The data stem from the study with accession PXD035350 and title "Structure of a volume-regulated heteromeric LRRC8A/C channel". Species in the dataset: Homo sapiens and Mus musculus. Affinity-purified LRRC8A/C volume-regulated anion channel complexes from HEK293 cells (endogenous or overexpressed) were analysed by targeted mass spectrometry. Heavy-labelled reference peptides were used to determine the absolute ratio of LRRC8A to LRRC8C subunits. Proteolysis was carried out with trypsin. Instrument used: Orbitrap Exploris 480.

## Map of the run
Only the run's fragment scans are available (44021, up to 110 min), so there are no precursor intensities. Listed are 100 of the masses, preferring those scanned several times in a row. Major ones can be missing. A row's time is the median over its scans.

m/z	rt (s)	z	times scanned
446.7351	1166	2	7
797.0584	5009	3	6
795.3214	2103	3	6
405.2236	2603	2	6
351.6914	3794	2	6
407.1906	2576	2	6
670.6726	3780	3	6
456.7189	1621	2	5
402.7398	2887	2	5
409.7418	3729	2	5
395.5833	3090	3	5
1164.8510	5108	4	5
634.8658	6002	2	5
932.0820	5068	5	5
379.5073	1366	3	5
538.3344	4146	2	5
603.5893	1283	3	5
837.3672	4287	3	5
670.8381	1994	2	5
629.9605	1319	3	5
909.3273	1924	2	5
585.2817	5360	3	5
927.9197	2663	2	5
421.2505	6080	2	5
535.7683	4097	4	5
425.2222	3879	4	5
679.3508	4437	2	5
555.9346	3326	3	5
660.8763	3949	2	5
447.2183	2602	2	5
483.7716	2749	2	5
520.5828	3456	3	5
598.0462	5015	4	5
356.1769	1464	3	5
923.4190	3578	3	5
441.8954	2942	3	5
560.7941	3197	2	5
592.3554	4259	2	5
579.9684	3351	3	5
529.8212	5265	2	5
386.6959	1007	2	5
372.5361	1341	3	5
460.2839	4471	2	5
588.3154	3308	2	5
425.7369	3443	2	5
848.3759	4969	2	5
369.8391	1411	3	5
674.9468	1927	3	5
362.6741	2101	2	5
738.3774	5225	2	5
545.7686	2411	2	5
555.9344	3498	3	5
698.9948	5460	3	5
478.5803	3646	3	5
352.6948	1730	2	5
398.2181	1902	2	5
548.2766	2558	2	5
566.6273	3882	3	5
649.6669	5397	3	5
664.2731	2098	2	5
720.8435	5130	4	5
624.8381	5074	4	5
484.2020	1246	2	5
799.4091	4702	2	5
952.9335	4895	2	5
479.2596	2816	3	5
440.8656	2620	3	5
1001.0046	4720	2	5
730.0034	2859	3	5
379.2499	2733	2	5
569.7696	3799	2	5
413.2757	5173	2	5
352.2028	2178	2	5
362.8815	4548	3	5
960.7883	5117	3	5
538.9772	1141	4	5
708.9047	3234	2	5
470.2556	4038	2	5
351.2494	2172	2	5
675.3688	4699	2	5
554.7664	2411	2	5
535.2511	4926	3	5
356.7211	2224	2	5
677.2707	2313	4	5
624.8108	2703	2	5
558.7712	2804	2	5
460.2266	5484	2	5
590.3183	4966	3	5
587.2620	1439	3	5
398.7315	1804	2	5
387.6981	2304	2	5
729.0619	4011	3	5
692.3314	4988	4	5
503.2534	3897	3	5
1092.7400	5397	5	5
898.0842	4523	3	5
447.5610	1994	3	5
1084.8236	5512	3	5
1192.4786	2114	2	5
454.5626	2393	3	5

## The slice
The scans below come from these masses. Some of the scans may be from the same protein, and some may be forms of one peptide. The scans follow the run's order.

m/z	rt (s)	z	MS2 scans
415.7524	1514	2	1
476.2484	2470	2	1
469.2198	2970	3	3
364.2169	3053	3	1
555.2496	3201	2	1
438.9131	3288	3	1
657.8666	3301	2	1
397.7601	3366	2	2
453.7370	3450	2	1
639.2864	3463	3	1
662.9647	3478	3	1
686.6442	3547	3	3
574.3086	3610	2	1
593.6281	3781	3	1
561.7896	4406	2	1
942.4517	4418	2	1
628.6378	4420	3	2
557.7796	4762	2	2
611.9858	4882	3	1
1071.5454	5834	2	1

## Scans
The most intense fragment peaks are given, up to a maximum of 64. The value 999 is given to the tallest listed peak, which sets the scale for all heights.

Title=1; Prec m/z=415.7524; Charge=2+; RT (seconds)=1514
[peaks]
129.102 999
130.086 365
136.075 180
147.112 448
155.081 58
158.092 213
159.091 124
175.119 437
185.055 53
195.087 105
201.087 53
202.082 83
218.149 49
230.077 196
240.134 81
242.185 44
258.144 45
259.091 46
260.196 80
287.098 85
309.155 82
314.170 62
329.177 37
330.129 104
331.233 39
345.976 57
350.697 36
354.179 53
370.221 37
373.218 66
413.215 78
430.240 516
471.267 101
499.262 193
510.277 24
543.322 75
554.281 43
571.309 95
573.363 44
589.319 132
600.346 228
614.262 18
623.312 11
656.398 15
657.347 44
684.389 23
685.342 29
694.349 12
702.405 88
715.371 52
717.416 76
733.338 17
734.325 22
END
Proposed sequence: KEAEIIK, 0.60
Explained peaks: y1-H2O = 129.10, y1 = 147.11, y1-NH3 = 130.09, int. EAE = 330.13, b5 = 571.31, y6 = 702.41, b2-H2O = 240.13, y2 = 260.20, int. AEI = 314.17, b2 = 258.14, y2-H2O = 242.19, y5 = 573.36, b5-NH3 = 554.28, b3 = 329.18, b6 = 684.39, a6 = 656.40

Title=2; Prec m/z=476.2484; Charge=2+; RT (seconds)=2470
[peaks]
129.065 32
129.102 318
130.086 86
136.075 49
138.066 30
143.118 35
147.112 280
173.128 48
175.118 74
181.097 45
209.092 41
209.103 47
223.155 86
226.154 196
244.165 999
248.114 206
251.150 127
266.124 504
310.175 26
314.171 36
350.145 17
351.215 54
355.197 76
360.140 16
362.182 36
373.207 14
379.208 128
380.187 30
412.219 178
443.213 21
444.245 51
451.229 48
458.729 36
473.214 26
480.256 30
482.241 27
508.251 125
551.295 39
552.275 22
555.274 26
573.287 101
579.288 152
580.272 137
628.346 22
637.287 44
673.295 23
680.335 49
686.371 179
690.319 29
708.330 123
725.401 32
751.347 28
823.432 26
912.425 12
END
Proposed sequence: GAHLEAEPK, 0.99
Source protein: Gamma-taxilin (TXLNG, Q9NUQ3)
Explained peaks: y2 = 244.17, b3 = 266.12, y1-H2O = 129.10, y1 = 147.11, b3-H2O = 248.11, y2-H2O = 226.15, y6 = 686.37, y7²⁺ = 412.22, b6 = 579.29, b4 = 379.21, int. HL = 251.15, b5 = 508.25, b7 = 708.33, y5 = 573.29, y1-NH3 = 130.09, int. HL-CO = 223.16, y3-H2O = 355.20, a4 = 351.22, y4 = 444.25, a7 = 680.34, int. AHLE = 451.23, int. AH = 209.10, a6 = 551.30, int. LEA = 314.17, b2 = 129.07, a5 = 480.26, b7-H2O = 690.32, y7 = 823.43, y5-H2O = 555.27, int. LEAE = 443.21, y3 = 373.21

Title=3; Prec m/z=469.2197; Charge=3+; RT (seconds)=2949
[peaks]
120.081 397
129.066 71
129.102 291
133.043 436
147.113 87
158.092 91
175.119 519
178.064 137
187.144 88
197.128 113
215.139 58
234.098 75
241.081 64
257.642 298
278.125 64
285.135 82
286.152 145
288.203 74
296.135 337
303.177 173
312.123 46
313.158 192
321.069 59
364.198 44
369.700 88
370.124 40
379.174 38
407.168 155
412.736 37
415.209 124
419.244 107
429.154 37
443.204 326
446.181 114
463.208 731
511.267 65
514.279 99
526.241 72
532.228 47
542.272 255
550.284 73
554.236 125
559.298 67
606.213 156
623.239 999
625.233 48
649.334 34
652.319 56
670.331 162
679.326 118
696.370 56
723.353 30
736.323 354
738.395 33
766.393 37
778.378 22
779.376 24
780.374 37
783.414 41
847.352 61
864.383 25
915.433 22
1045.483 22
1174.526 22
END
Proposed sequence: GTHFVQLC(+57.02)C(+57.02)QR, 0.99
Source protein: Methylcrotonoyl-CoA carboxylase beta chain, mitochondrial (MCCC2, Q9HCC0)
Explained peaks: y4 = 623.24, y3 = 463.21, y1 = 175.12, immonium C(cam) = 133.04, immonium F = 120.08, y5 = 736.32, b3 = 296.14, b4 = 443.20, b5 = 542.27, y2 = 303.18, b6 = 670.33, y4-NH3 = 606.21, y2-NH3 = 286.15, a4 = 415.21, y3-NH3 = 446.18, a5 = 514.28, y1-NH3 = 158.09, int. HF = 285.14, b3-H2O = 278.13, y6-NH3 = 847.35, int. C(+57.02)C(+57.02) = 321.07, b6-H2O = 652.32, y4²⁺ = 312.12, b7 = 783.41, b7-NH3 = 766.39, y6 = 864.38

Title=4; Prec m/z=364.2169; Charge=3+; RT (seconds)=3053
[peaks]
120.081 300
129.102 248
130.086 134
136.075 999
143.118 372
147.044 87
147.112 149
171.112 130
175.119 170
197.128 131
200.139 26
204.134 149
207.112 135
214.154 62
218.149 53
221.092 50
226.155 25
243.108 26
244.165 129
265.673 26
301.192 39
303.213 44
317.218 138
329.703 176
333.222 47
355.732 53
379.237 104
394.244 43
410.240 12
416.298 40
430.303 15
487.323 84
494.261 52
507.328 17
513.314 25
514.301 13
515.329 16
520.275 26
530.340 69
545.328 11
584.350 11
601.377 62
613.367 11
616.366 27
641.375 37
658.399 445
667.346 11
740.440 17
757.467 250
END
Proposed sequence: YGIVGANLKR, 0.99
Source protein: Methylcrotonoyl-CoA carboxylase beta chain, mitochondrial (MCCC2, Q9HCC0)
Explained peaks: immonium Y = 136.08, y6 = 658.40, int. GI-CO = 143.12, y7 = 757.47, y6²⁺ = 329.70, y1 = 175.12, int. GI = 171.11, y7²⁺ = 379.24, y4 = 530.34, y5 = 601.38, b2 = 221.09, y2 = 303.21, y3 = 416.30, y5²⁺ = 301.19, y6-NH3 = 641.38, y4²⁺ = 265.67, y3-NH3²⁺ = 200.14, int. GAN = 243.11, y4-NH3 = 513.31, y7-NH3 = 740.44, y5-NH3 = 584.35

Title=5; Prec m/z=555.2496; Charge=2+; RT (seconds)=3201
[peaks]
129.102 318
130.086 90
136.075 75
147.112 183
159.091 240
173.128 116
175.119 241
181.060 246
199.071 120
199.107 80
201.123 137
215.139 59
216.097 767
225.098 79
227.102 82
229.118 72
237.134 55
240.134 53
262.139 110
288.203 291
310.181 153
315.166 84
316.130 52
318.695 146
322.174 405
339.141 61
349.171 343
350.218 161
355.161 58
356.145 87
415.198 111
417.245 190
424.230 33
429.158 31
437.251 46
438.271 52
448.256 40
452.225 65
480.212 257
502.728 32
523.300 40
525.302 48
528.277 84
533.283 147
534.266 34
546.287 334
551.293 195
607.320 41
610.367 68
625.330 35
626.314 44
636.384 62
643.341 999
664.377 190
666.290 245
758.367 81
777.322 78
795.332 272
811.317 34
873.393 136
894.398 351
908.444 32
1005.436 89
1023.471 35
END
Proposed sequence: SQVEWMSDK, 0.99
Source protein: Cleavage and polyadenylation specificity factor subunit 2 (CPSF2, Q9P2I0)
Explained peaks: b2 = 216.10, y7 = 894.40, y3 = 349.17, y1-H2O = 129.10, y6 = 795.33, y4 = 480.21, y5 = 666.29, immonium W = 159.09, y1 = 147.11, b2-NH3 = 199.07, int. VEW = 415.20, y2 = 262.14, y1-NH3 = 130.09, y8-NH3 = 1005.44, b3 = 315.17, y6-H2O = 777.32, y8-H2O²⁺ = 502.73
Likely co-fragmented peptide: LVHSNLEDDPEEIR, 3+, precursor 555.94. Ions: y1 = 175.12, y2 = 288.20, b3 = 350.22, y3 = 417.25, b4 = 437.25, y4 = 546.29, b5 = 551.29, y5 = 643.34, b6 = 664.38, y6 = 758.37, y7 = 873.39, b8 = 908.44, b9 = 1023.47

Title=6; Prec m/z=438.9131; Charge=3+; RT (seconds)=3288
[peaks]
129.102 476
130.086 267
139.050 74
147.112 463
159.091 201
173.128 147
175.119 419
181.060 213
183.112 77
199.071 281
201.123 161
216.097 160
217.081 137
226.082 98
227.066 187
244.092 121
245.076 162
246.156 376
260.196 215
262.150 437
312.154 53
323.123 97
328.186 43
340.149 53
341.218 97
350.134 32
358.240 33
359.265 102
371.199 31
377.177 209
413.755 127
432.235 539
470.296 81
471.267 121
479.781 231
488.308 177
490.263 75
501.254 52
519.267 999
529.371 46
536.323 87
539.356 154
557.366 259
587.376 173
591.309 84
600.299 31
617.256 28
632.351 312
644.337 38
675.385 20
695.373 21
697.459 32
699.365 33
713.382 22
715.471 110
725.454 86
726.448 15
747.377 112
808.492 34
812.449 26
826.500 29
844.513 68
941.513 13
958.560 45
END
Proposed sequence: NELNEKVEVLK, 0.99
Source protein: Gamma-taxilin (TXLNG, Q9NUQ3)
Explained peaks: b9-H2O²⁺ = 519.27, y1-H2O = 129.10, y1 = 147.11, y1-NH3 = 130.09, y8²⁺ = 479.78, y2 = 260.20, b2-NH3 = 227.07, y4 = 488.31, y5 = 587.38, a2 = 216.10, y7-H2O²⁺ = 413.76, y8-NH3²⁺ = 471.27, b2 = 244.09, y6 = 715.47, y3 = 359.27, b2-H2O = 226.08, y9²⁺ = 536.32, y4-H2O = 470.30, y7 = 844.51, b3-NH3 = 340.15, y8 = 958.56, int. VEV = 328.19, y6²⁺ = 358.24, y6-H2O = 697.46, y7-H2O = 826.50

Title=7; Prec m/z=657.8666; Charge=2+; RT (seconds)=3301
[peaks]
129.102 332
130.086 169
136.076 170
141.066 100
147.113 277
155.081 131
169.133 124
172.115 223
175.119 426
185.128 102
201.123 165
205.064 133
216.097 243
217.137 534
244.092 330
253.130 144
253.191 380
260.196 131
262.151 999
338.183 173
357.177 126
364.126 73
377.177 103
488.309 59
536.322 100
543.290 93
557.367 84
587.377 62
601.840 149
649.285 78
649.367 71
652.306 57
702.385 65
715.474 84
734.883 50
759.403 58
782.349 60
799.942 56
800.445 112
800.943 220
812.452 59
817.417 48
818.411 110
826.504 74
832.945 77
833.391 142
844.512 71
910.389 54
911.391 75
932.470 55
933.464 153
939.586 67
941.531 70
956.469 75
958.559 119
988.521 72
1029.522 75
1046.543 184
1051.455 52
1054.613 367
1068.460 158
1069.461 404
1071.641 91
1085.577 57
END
Same neutral mass as scan 6, at another charge and at about the same time. Shared peaks include scan 6's y1, y2, y4, y5, y6, y7, y8 and y9²⁺.
Proposed sequence: NELNEKVEVLK, 0.99
Source protein: Gamma-taxilin (TXLNG, Q9NUQ3)
Explained peaks: y9-NH3 = 1054.61, y1-H2O = 129.10, b2 = 244.09, y1 = 147.11, a2 = 216.10, y1-NH3 = 130.09, y2 = 260.20, b3 = 357.18, y8 = 958.56, y9²⁺ = 536.32, y9 = 1071.64, y6 = 715.47, b8 = 956.47, y7-H2O = 826.50, y7 = 844.51, y8-NH3 = 941.53, y5 = 587.38, y4 = 488.31

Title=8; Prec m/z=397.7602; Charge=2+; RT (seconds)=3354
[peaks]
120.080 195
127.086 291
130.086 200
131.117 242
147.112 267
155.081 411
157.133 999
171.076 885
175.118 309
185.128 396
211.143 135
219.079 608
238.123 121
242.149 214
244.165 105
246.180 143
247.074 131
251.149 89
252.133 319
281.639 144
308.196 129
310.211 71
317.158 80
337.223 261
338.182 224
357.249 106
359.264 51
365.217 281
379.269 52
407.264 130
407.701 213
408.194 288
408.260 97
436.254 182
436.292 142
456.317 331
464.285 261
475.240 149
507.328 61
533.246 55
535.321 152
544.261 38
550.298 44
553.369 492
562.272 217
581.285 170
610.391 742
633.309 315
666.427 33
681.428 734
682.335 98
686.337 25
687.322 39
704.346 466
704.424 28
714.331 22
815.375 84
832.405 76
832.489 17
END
Proposed sequence: LAGPPLVK, 0.99
Source protein: Methylcrotonoyl-CoA carboxylase beta chain, mitochondrial (MCCC2, Q9HCC0)
Explained peaks: a2 = 157.13, y6 = 610.39, y7 = 681.43, y5 = 553.37, b2 = 185.13, y4 = 456.32, int. GPP = 252.13, int. GPPL = 365.22, y1 = 147.11, b3 = 242.15, y1-NH3 = 130.09, b5 = 436.25, y2 = 246.18, int. PPLV = 407.26, int. PPL = 308.20, a5 = 408.26, int. PLV = 310.21, y3 = 359.26

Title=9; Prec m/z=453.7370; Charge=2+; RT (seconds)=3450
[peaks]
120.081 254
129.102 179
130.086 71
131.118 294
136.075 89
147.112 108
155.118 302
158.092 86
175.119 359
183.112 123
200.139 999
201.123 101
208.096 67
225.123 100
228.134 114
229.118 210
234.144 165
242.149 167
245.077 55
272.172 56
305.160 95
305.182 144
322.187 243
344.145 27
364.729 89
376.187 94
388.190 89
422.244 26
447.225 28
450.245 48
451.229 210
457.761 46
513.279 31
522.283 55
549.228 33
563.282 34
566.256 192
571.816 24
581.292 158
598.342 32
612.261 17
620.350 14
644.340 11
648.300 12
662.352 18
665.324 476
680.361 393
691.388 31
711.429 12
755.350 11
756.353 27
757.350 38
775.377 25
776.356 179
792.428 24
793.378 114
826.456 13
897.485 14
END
Proposed sequence: LQVDEFR, 0.99
Source protein: Cleavage and polyadenylation specificity factor subunit 2 (CPSF2, Q9P2I0)
Explained peaks: y5 = 665.32, y1 = 175.12, immonium F = 120.08, y2 = 322.19, y3 = 451.23, y4 = 566.26, y6-NH3 = 776.36, b2 = 242.15, y6 = 793.38, b2-NH3 = 225.12, y2-NH3 = 305.16, y6-H2O²⁺ = 388.19, y1-NH3 = 158.09, y4-NH3 = 549.23, int. VDE = 344.15, y6-H2O = 775.38, y5-NH3 = 648.30

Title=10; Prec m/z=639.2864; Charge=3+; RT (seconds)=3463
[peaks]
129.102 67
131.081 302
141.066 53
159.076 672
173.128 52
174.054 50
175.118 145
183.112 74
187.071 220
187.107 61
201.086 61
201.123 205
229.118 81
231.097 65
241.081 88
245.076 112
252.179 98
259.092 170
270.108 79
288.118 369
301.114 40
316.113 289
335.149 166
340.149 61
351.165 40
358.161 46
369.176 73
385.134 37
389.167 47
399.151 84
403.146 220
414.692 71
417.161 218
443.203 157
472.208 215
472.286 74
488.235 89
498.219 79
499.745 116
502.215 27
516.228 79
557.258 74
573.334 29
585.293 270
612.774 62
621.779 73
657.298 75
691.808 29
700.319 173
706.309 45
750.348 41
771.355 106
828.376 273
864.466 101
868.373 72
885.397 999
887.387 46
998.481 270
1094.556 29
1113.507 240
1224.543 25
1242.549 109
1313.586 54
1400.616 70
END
Proposed sequence: TGEEVSAEDLGGADLHC(+57.02)R, 0.99
Source protein: Methylcrotonoyl-CoA carboxylase beta chain, mitochondrial (MCCC2, Q9HCC0)
Explained peaks: y8 = 885.40, b2 = 159.08, b3 = 288.12, a2 = 131.08, int. GEE = 316.11, y7 = 828.38, y9 = 998.48, y4 = 585.29, y10 = 1113.51, int. GE = 187.07, int. SAED = 403.15, b4 = 417.16, y3 = 472.21, int. EV-CO = 201.12, y5 = 700.32, int. EE = 259.09, y2 = 335.15, y8²⁺ = 443.20, y1 = 175.12, y9²⁺ = 499.75, int. ED = 245.08, y11 = 1242.55, y6 = 771.36, a5 = 488.24, int. EE-H2O = 241.08, b4-H2O = 399.15, int. EV = 229.12, b5-H2O = 498.22, b3-H2O = 270.11, b5 = 516.23, y12²⁺ = 657.30, y10²⁺ = 557.26, y11²⁺ = 621.78, y8-NH3 = 868.37, y7²⁺ = 414.69, y13 = 1400.62, int. EE-CO = 231.10, y11-H2O²⁺ = 612.77, int. VS = 187.11, int. AE = 201.09, int. EEV-H2O = 340.15, y12 = 1313.59, b2-H2O = 141.07, a4 = 389.17, int. EEV = 358.16, y14²⁺ = 750.35, int. GGAD = 301.11, y13-H2O²⁺ = 691.81, y11-H2O = 1224.54

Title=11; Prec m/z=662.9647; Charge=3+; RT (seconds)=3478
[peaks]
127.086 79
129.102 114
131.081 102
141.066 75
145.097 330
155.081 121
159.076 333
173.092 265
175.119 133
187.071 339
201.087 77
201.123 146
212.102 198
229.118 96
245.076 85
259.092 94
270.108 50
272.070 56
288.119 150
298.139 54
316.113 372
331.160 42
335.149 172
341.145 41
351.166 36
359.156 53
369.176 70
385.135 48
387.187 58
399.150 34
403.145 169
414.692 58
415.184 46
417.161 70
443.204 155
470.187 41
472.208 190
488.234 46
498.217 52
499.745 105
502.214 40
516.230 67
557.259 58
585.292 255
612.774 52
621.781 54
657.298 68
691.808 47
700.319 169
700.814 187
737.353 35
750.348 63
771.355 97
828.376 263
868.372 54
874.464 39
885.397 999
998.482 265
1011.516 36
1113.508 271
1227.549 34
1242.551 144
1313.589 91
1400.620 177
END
Against scan 10, this peptide measures about 71.03 Da heavier. The peaks in common include that scan's y10, y10²⁺, y11, y11²⁺, y12, y12²⁺, y13 and y14²⁺. Moved by the same mass: scan 10's b3 to 359.16 (b4 here).
Proposed sequence: ATGEEVSAEDLGGADLHC(+57.02)R, 0.99
Source protein: Methylcrotonoyl-CoA carboxylase beta chain, mitochondrial (MCCC2, Q9HCC0)
Explained peaks: y8 = 885.40, int. GEE = 316.11, int. GE = 187.07, int. TG = 159.08, a2 = 145.10, y10 = 1113.51, b2 = 173.09, y9 = 998.48, y7 = 828.38, y4 = 585.29, b3-H2O = 212.10, y3 = 472.21, y13²⁺ = 700.81, y13 = 1400.62, y2 = 335.15, int. SAED = 403.15, y5 = 700.32, y8²⁺ = 443.20, int. TGE = 288.12, int. EV-CO = 201.12, y11 = 1242.55, y1 = 175.12, b2-H2O = 155.08, y9²⁺ = 499.75, int. TG-CO = 131.08, y6 = 771.36, int. EV = 229.12, int. EE = 259.09, y12 = 1313.59, int. ED = 245.08, int. AE = 201.09, int. TG-H2O = 141.07, int. TGEE = 417.16, y12²⁺ = 657.30, y14²⁺ = 750.35, y10²⁺ = 557.26, int. EVSA = 387.19, y7²⁺ = 414.69, y8-NH3 = 868.37, y11²⁺ = 621.78, b4 = 359.16, y11-H2O²⁺ = 612.77, int. TGE-H2O = 270.11, y13-H2O²⁺ = 691.81, int. GEEV = 415.18, a4 = 331.16, b4-H2O = 341.15, b5-H2O = 470.19

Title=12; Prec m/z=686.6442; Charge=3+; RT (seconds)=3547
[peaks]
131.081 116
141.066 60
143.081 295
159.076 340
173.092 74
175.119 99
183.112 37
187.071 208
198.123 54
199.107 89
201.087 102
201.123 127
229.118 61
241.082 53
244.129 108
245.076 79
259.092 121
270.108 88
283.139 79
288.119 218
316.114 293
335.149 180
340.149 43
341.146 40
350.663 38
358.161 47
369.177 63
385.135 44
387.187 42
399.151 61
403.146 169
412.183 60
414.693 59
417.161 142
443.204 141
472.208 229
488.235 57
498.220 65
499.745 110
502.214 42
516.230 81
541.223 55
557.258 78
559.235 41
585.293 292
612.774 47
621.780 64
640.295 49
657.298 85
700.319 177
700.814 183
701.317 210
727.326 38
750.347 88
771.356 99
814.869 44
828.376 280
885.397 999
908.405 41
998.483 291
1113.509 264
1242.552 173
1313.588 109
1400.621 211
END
Compared with scan 11, this peptide measures about 71.04 Da heavier. Recurring here: that scan's y10²⁺, y11, y11²⁺, y12, y12²⁺, y13, y13²⁺ and y14²⁺. Shifted by that mass: that scan's b2 to 244.13 (b3 here).
Proposed sequence: AATGEEVSAEDLGGADLHC(+57.02)R, 0.99
Source protein: Methylcrotonoyl-CoA carboxylase beta chain, mitochondrial (MCCC2, Q9HCC0)
Explained peaks: y8 = 885.40, int. TG = 159.08, b2 = 143.08, int. GEE = 316.11, y4 = 585.29, y9 = 998.48, y7 = 828.38, y10 = 1113.51, y3 = 472.21, int. TGE = 288.12, y13 = 1400.62, y13²⁺ 13C = 701.32, int. GE = 187.07, y13²⁺ = 700.81, y2 = 335.15, y5 = 700.32, y11 = 1242.55, int. SAED = 403.15, int. TGEE = 417.16, y8²⁺ = 443.20, int. EV-CO = 201.12, int. EE = 259.09, int. TG-CO = 131.08, y9²⁺ = 499.75, y12 = 1313.59, b3 = 244.13, int. AE = 201.09, y1 = 175.12, y6 = 771.36, y14²⁺ = 750.35, int. TGE-H2O = 270.11, y12²⁺ = 657.30, int. ED = 245.08, b4-H2O = 283.14, y10²⁺ = 557.26, int. AT = 173.09, y11²⁺ = 621.78, int. EV = 229.12, int. TG-H2O = 141.07, b5-H2O = 412.18, y7²⁺ = 414.69, b6-H2O = 541.22, int. EE-H2O = 241.08, b7-H2O = 640.30, int. EEV = 358.16, y11-H2O²⁺ = 612.77, y15²⁺ = 814.87, int. EEV-H2O = 340.15, int. EVSA = 387.19, b6 = 559.24, y5²⁺ = 350.66, b8-H2O = 727.33

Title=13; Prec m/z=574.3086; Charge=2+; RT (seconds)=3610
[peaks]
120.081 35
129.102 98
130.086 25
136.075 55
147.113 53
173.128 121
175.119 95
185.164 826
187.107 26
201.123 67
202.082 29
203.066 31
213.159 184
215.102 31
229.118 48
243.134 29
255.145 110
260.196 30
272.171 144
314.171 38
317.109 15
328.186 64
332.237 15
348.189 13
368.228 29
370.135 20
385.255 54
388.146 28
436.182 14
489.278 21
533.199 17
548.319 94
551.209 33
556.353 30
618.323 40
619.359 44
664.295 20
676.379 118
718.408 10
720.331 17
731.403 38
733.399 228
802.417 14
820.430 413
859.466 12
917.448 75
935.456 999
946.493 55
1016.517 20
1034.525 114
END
Proposed sequence: LVDSGGAYLPR, 0.99
Source protein: Methylcrotonoyl-CoA carboxylase beta chain, mitochondrial (MCCC2, Q9HCC0)
Explained peaks: y9 = 935.46, a2 = 185.16, y8 = 820.43, y7 = 733.40, b2 = 213.16, y2 = 272.17, y6 = 676.38, y10 = 1034.53, y2-NH3 = 255.15, y1 = 175.12, y4 = 548.32, y9-H2O = 917.45, b3 = 328.19, immonium Y = 136.08, y3 = 385.26, y5 = 619.36, int. VD = 215.10, int. DS = 203.07, int. SGG = 202.08, y3-NH3 = 368.23, int. VD-CO = 187.11, y10-H2O = 1016.52, int. DSGG = 317.11, y8-H2O = 802.42, int. AYL = 348.19

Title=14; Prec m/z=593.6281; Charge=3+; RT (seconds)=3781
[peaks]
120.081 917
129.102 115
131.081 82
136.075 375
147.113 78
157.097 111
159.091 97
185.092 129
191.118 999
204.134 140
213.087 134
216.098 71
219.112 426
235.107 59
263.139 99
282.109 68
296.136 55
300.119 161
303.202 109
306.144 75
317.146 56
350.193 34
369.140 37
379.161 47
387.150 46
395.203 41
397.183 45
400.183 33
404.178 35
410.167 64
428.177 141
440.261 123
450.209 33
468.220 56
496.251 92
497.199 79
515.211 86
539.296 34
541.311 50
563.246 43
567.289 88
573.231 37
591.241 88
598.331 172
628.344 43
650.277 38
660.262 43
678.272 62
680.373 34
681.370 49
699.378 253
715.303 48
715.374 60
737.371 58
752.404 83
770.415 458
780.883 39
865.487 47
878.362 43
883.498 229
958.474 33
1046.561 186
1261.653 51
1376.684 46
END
Proposed sequence: AFSPDSQYLATGTHVGK, 0.99
Source protein: Superkiller complex protein 8 (SKIC8, Q9GZS3)
Explained peaks: a2 = 191.12, immonium F = 120.08, y8 = 770.42, b2 = 219.11, immonium Y = 136.08, y7 = 699.38, y9 = 883.50, y10 = 1046.56, y6 = 598.33, int. SPD = 300.12, int. PDSQ = 428.18, y2 = 204.13, int. PD = 213.09, int. SP = 185.09, y4 = 440.26, y1-H2O = 129.10, int. VG = 157.10, y3 = 303.20, int. PDSQY = 591.24, y8-H2O = 752.40, y1 = 147.11, b3 = 306.14, int. SQ = 216.10, int. SPD-H2O = 282.11, int. FS = 235.11, y14²⁺ = 737.37, int. GTH = 296.14, y12 = 1261.65, y5 = 541.31, y7-H2O = 681.37, b7-H2O = 715.30, y9-H2O = 865.49, int. SQY = 379.16, y13 = 1376.68, int. SPDS = 387.15, int. TGTH = 397.18, b8-H2O = 878.36, int. GTHV = 395.20, y15²⁺ = 780.88, y7²⁺ = 350.19

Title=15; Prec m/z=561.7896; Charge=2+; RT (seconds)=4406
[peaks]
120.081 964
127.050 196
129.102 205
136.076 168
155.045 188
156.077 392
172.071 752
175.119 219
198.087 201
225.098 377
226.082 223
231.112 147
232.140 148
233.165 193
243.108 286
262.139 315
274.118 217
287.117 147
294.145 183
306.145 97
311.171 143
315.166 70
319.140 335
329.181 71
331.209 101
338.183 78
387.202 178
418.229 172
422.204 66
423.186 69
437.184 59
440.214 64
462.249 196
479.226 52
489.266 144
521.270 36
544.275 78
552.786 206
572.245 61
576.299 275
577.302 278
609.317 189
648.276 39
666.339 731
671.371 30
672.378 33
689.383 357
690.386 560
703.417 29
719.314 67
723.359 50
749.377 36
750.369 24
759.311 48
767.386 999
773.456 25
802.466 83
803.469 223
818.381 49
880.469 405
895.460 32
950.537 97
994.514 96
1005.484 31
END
Proposed sequence: QNITGFMVGR, 0.99
Source protein: Methylcrotonoyl-CoA carboxylase beta chain, mitochondrial (MCCC2, Q9HCC0)
Explained peaks: y7 = 767.39, immonium F = 120.08, y6 = 666.34, y8 = 880.47, b2-H2O = 225.10, b2 = 243.11, b2-NH3 = 226.08, y1 = 175.12, precursor-H2O²⁺ = 552.79, y4 = 462.25, y5 = 609.32, y2 = 232.14, int. NIT-H2O = 311.17, y3 = 331.21, int. TGF = 306.15, y9 = 994.51, b3-H2O = 338.18, int. NIT = 329.18, b4-NH3 = 440.21, int. TGFM = 437.18, y7-H2O = 749.38

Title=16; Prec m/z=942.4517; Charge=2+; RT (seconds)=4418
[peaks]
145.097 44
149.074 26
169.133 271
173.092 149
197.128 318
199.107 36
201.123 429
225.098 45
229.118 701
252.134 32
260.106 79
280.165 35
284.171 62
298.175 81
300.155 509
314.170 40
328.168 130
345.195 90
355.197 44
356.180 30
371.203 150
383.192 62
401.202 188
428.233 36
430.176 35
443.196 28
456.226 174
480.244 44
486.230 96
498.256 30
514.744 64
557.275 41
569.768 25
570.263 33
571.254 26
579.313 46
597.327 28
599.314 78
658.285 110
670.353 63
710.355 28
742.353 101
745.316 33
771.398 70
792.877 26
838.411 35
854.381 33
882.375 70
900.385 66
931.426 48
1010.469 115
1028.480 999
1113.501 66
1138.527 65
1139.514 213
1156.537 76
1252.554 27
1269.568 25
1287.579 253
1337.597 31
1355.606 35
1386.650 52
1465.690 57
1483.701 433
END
Proposed sequence: DLATPVMQPC(+57.02)TALDSHK, 0.99
Source protein: Gamma-taxilin (TXLNG, Q9NUQ3)
Explained peaks: y9 = 1028.48, b2 = 229.12, b3 = 300.16, y13 = 1483.70, a2 = 201.12, int. PV = 197.13, int. PV-CO = 169.13, y11 = 1287.58, y10-NH3 = 1139.51, b4 = 401.20, int. PVMQ = 456.23, y3 = 371.20, int. AT = 173.09, int. PVM = 328.17, y9-H2O = 1010.47, int. PC(+57.02)TALD = 658.29, y13²⁺ = 742.35, y4 = 486.23, int. TPV = 298.18, int. MQ = 260.11, y5 = 599.31, y10 = 1156.54, y7 = 771.40, b10 = 1113.50, y10-H2O = 1138.53, y9²⁺ = 514.74, y6 = 670.35, b4-H2O = 383.19, y2 = 284.17, y13-H2O = 1465.69, y12 = 1386.65, y8 = 931.43, b6-H2O = 579.31, int. SH = 225.10, b5-H2O = 480.24, int. AT-CO = 145.10, int. TP = 199.11, b8-H2O = 838.41, int. TPV-H2O = 280.17, int. PC(+57.02)TA = 430.18, y10-NH3²⁺ = 570.26, b5 = 498.26, b6 = 597.33, b7-H2O = 710.36, y14²⁺ = 792.88, y10-H2O²⁺ = 569.77, y11-H2O = 1269.57

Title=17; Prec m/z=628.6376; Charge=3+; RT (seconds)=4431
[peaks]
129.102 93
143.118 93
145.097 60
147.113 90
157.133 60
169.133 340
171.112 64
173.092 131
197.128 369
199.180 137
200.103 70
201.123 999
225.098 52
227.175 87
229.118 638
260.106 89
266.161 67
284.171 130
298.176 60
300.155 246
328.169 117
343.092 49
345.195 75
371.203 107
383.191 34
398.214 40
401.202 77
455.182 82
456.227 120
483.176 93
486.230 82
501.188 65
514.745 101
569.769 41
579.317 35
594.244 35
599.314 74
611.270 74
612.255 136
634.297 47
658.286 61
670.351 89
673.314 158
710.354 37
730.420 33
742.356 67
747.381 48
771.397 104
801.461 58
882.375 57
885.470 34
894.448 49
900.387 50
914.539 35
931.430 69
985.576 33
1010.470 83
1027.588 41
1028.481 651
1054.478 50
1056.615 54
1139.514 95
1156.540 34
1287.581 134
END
Same neutral mass as scan 16, in a different charge state and at about the same time. Recurring here: that scan's y6, y7, y8, y9, y9²⁺, y10, y11 and y13²⁺.
Proposed sequence: DLATPVMQPC(+57.02)TALDSHK, 0.99
Source protein: Gamma-taxilin (TXLNG, Q9NUQ3)
Explained peaks: a2 = 201.12, y9 = 1028.48, b2 = 229.12, int. PV = 197.13, int. PV-CO = 169.13, b3 = 300.16, y11 = 1287.58, int. AT = 173.09, y2 = 284.17, int. PVMQ = 456.23, int. PVM = 328.17, y3 = 371.20, y7 = 771.40, y9²⁺ = 514.75, y10-NH3 = 1139.51, y1-H2O = 129.10, y1 = 147.11, int. MQ = 260.11, y6 = 670.35, y9-H2O = 1010.47, y4 = 486.23, b4 = 401.20, y5 = 599.31, y8 = 931.43, y2-H2O = 266.16, y13²⁺ = 742.36, int. PC(+57.02)TALD = 658.29, int. TPV = 298.18, int. AT-CO = 145.10, int. SH = 225.10, y10-H2O²⁺ = 569.77, b7-H2O = 710.35, b6-H2O = 579.32, b4-H2O = 383.19, y10 = 1156.54

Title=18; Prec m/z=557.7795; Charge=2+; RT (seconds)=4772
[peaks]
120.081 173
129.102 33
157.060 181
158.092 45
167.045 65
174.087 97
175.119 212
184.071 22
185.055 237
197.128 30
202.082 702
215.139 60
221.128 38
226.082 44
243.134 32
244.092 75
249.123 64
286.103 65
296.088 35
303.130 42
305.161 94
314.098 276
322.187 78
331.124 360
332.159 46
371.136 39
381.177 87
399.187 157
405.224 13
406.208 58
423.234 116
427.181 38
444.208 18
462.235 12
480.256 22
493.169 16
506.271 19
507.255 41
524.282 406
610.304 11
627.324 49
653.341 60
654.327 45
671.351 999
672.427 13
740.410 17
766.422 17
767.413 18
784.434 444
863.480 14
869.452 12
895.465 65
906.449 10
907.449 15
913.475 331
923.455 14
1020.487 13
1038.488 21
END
Proposed sequence: SNELFTTFR, 0.99
Source protein: Gamma-taxilin (TXLNG, Q9NUQ3)
Explained peaks: y5 = 671.35, b2 = 202.08, y6 = 784.43, y4 = 524.28, b3 = 331.12, y7 = 913.48, b3-NH3 = 314.10, b2-NH3 = 185.06, y1 = 175.12, immonium F = 120.08, y3 = 423.23, a2 = 174.09, y2-NH3 = 305.16, y2 = 322.19, int. NE = 244.09, y7-H2O = 895.47, int. FT = 249.12, y5-H2O = 653.34, int. EL-CO = 215.14, y3-NH3 = 406.21, y1-NH3 = 158.09, y5-NH3 = 654.33, int. NE-H2O = 226.08, a3 = 303.13, y4-NH3 = 507.26, int. FT-CO = 221.13, b4-NH3 = 427.18, int. EL = 243.13, b2-H2O = 184.07, y4-H2O = 506.27, y6-NH3 = 767.41, b4 = 444.21, y6-H2O = 766.42, y3-H2O = 405.22

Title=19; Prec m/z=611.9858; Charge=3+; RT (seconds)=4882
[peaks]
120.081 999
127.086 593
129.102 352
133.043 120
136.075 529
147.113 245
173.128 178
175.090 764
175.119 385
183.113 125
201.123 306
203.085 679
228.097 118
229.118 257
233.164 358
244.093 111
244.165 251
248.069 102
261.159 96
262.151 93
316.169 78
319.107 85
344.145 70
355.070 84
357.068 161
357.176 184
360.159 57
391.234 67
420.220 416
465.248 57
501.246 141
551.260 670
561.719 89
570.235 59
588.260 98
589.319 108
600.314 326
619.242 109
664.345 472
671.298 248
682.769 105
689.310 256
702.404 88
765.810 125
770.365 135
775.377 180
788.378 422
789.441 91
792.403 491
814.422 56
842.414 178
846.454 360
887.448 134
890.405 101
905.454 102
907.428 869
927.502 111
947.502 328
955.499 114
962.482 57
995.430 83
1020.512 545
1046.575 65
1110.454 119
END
Proposed sequence: KENSETVVTGSLDDLVK, 0.99
Source protein: Superkiller complex protein 8 (SKIC8, Q9GZS3)
Explained peaks: b7 = 788.38, y8 = 846.45, y1-H2O = 129.10, y9 = 947.50, b6 = 689.31, b6-H2O = 671.30, y1 = 147.11, b7-H2O = 770.37, b8 = 887.45, y5 = 589.32, b5 = 588.26, y7 = 789.44, y6 = 702.40, y10 = 1046.58, y9-H2O²⁺ = 465.25
Likely co-fragmented peptide: AMLDQLMGTSR, 2+, precursor 611.80. Ions: y1 = 175.12, b2 = 203.09, y2 = 262.15, b3 = 316.17, y4 = 420.22, y5 = 551.26, y6 = 664.35, y7 = 792.40, y8 = 907.43, y9 = 1020.51

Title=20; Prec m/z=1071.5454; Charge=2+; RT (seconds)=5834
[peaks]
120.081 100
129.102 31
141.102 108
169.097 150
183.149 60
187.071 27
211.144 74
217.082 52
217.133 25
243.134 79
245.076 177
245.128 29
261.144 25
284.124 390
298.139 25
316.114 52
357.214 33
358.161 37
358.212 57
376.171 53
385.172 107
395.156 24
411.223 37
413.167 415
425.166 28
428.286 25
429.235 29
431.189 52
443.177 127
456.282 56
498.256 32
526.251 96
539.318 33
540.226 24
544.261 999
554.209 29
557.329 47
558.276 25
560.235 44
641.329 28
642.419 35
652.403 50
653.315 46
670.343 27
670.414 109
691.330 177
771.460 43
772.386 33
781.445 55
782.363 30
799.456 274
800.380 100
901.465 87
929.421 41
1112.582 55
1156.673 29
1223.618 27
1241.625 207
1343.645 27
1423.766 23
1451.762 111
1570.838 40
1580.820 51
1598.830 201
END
Proposed sequence: KLDVTIEPSEEPLFPADEL, 0.99
Source protein: Methylcrotonoyl-CoA carboxylase beta chain, mitochondrial (MCCC2, Q9HCC0)
Explained peaks: y5 = 544.26, int. PADE = 413.17, int. PAD = 284.12, b7 = 799.46, b11 = 1241.63, b14 = 1598.83, y6 = 691.33, int. DE = 245.08, int. PA = 169.10, int. EPSE = 443.18, b13 = 1451.76, b6 = 670.41, int. PA-CO = 141.10, immonium F = 120.08, y5-H2O = 526.25, y8 = 901.47, y2-H2O = 243.13, int. PL = 211.14, int. PL-CO = 183.15, int. PLF = 358.21, b4 = 456.28, b10 = 1112.58, b7-H2O = 781.45, y3 = 376.17, int. ADE = 316.11, int. FPAD = 431.19, int. SE = 217.08, b14-H2O = 1580.82, b6-H2O = 652.40, b5 = 557.33, int. PSEEPL = 653.32, a7 = 771.46, a14 = 1570.84, y3-H2O = 358.16, a6 = 642.42, b5-H2O = 539.32, b3 = 357.21, int. FP = 245.13, int. LDVT = 429.24, int. PLFPAD = 641.33, int. AD = 187.07, y12 = 1343.65, b11-H2O = 1223.62, y2 = 261.14, int. FP-CO = 217.13, a4 = 428.29, int. PSEEP = 540.23, a13 = 1423.77

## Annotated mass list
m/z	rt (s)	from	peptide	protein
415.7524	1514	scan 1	KEAEIIK (uncertain)	-
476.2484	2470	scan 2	GAHLEAEPK	TXLNG
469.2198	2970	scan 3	GTHFVQLC(+57.02)C(+57.02)QR	MCCC2
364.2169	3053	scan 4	YGIVGANLKR	MCCC2
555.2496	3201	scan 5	SQVEWMSDK	CPSF2
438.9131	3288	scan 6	NELNEKVEVLK	TXLNG
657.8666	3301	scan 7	NELNEKVEVLK	TXLNG
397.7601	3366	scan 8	LAGPPLVK	MCCC2
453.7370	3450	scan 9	LQVDEFR	CPSF2
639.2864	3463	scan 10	TGEEVSAEDLGGADLHC(+57.02)R	MCCC2
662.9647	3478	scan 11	ATGEEVSAEDLGGADLHC(+57.02)R	MCCC2
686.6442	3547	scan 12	AATGEEVSAEDLGGADLHC(+57.02)R	MCCC2
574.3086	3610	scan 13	LVDSGGAYLPR	MCCC2
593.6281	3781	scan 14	AFSPDSQYLATGTHVGK	SKIC8
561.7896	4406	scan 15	QNITGFMVGR	MCCC2
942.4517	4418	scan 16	DLATPVMQPC(+57.02)TALDSHK	TXLNG
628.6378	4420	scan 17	DLATPVMQPC(+57.02)TALDSHK	TXLNG
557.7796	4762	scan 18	SNELFTTFR	TXLNG
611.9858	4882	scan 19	KENSETVVTGSLDDLVK	SKIC8
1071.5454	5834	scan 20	KLDVTIEPSEEPLFPADEL	MCCC2

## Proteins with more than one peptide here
- Scans 2, 6, 7, 16, 17 and 18: 4 peptides of Gamma-taxilin (TXLNG, Q9NUQ3). These scans cover residues 371-379, 446-456, 471-487 and 498-506 of its 528 residues.
- Scans 3, 4, 8, 10, 11, 12, 13, 15 and 20: 9 peptides of Methylcrotonoyl-CoA carboxylase beta chain, mitochondrial (MCCC2, Q9HCC0). These scans cover residues 170-180, 241-268, 299-327, 384-394 and 402-411 of its 563 residues.
- Scans 5 and 9: 2 peptides of Cleavage and polyadenylation specificity factor subunit 2 (CPSF2, Q9P2I0). These scans cover residues 23-29 and 282-290 of its 782 residues.
- Scans 14 and 19: 2 peptides of Superkiller complex protein 8 (SKIC8, Q9GZS3). These scans cover residues 29-45 and 113-129 of its 305 residues.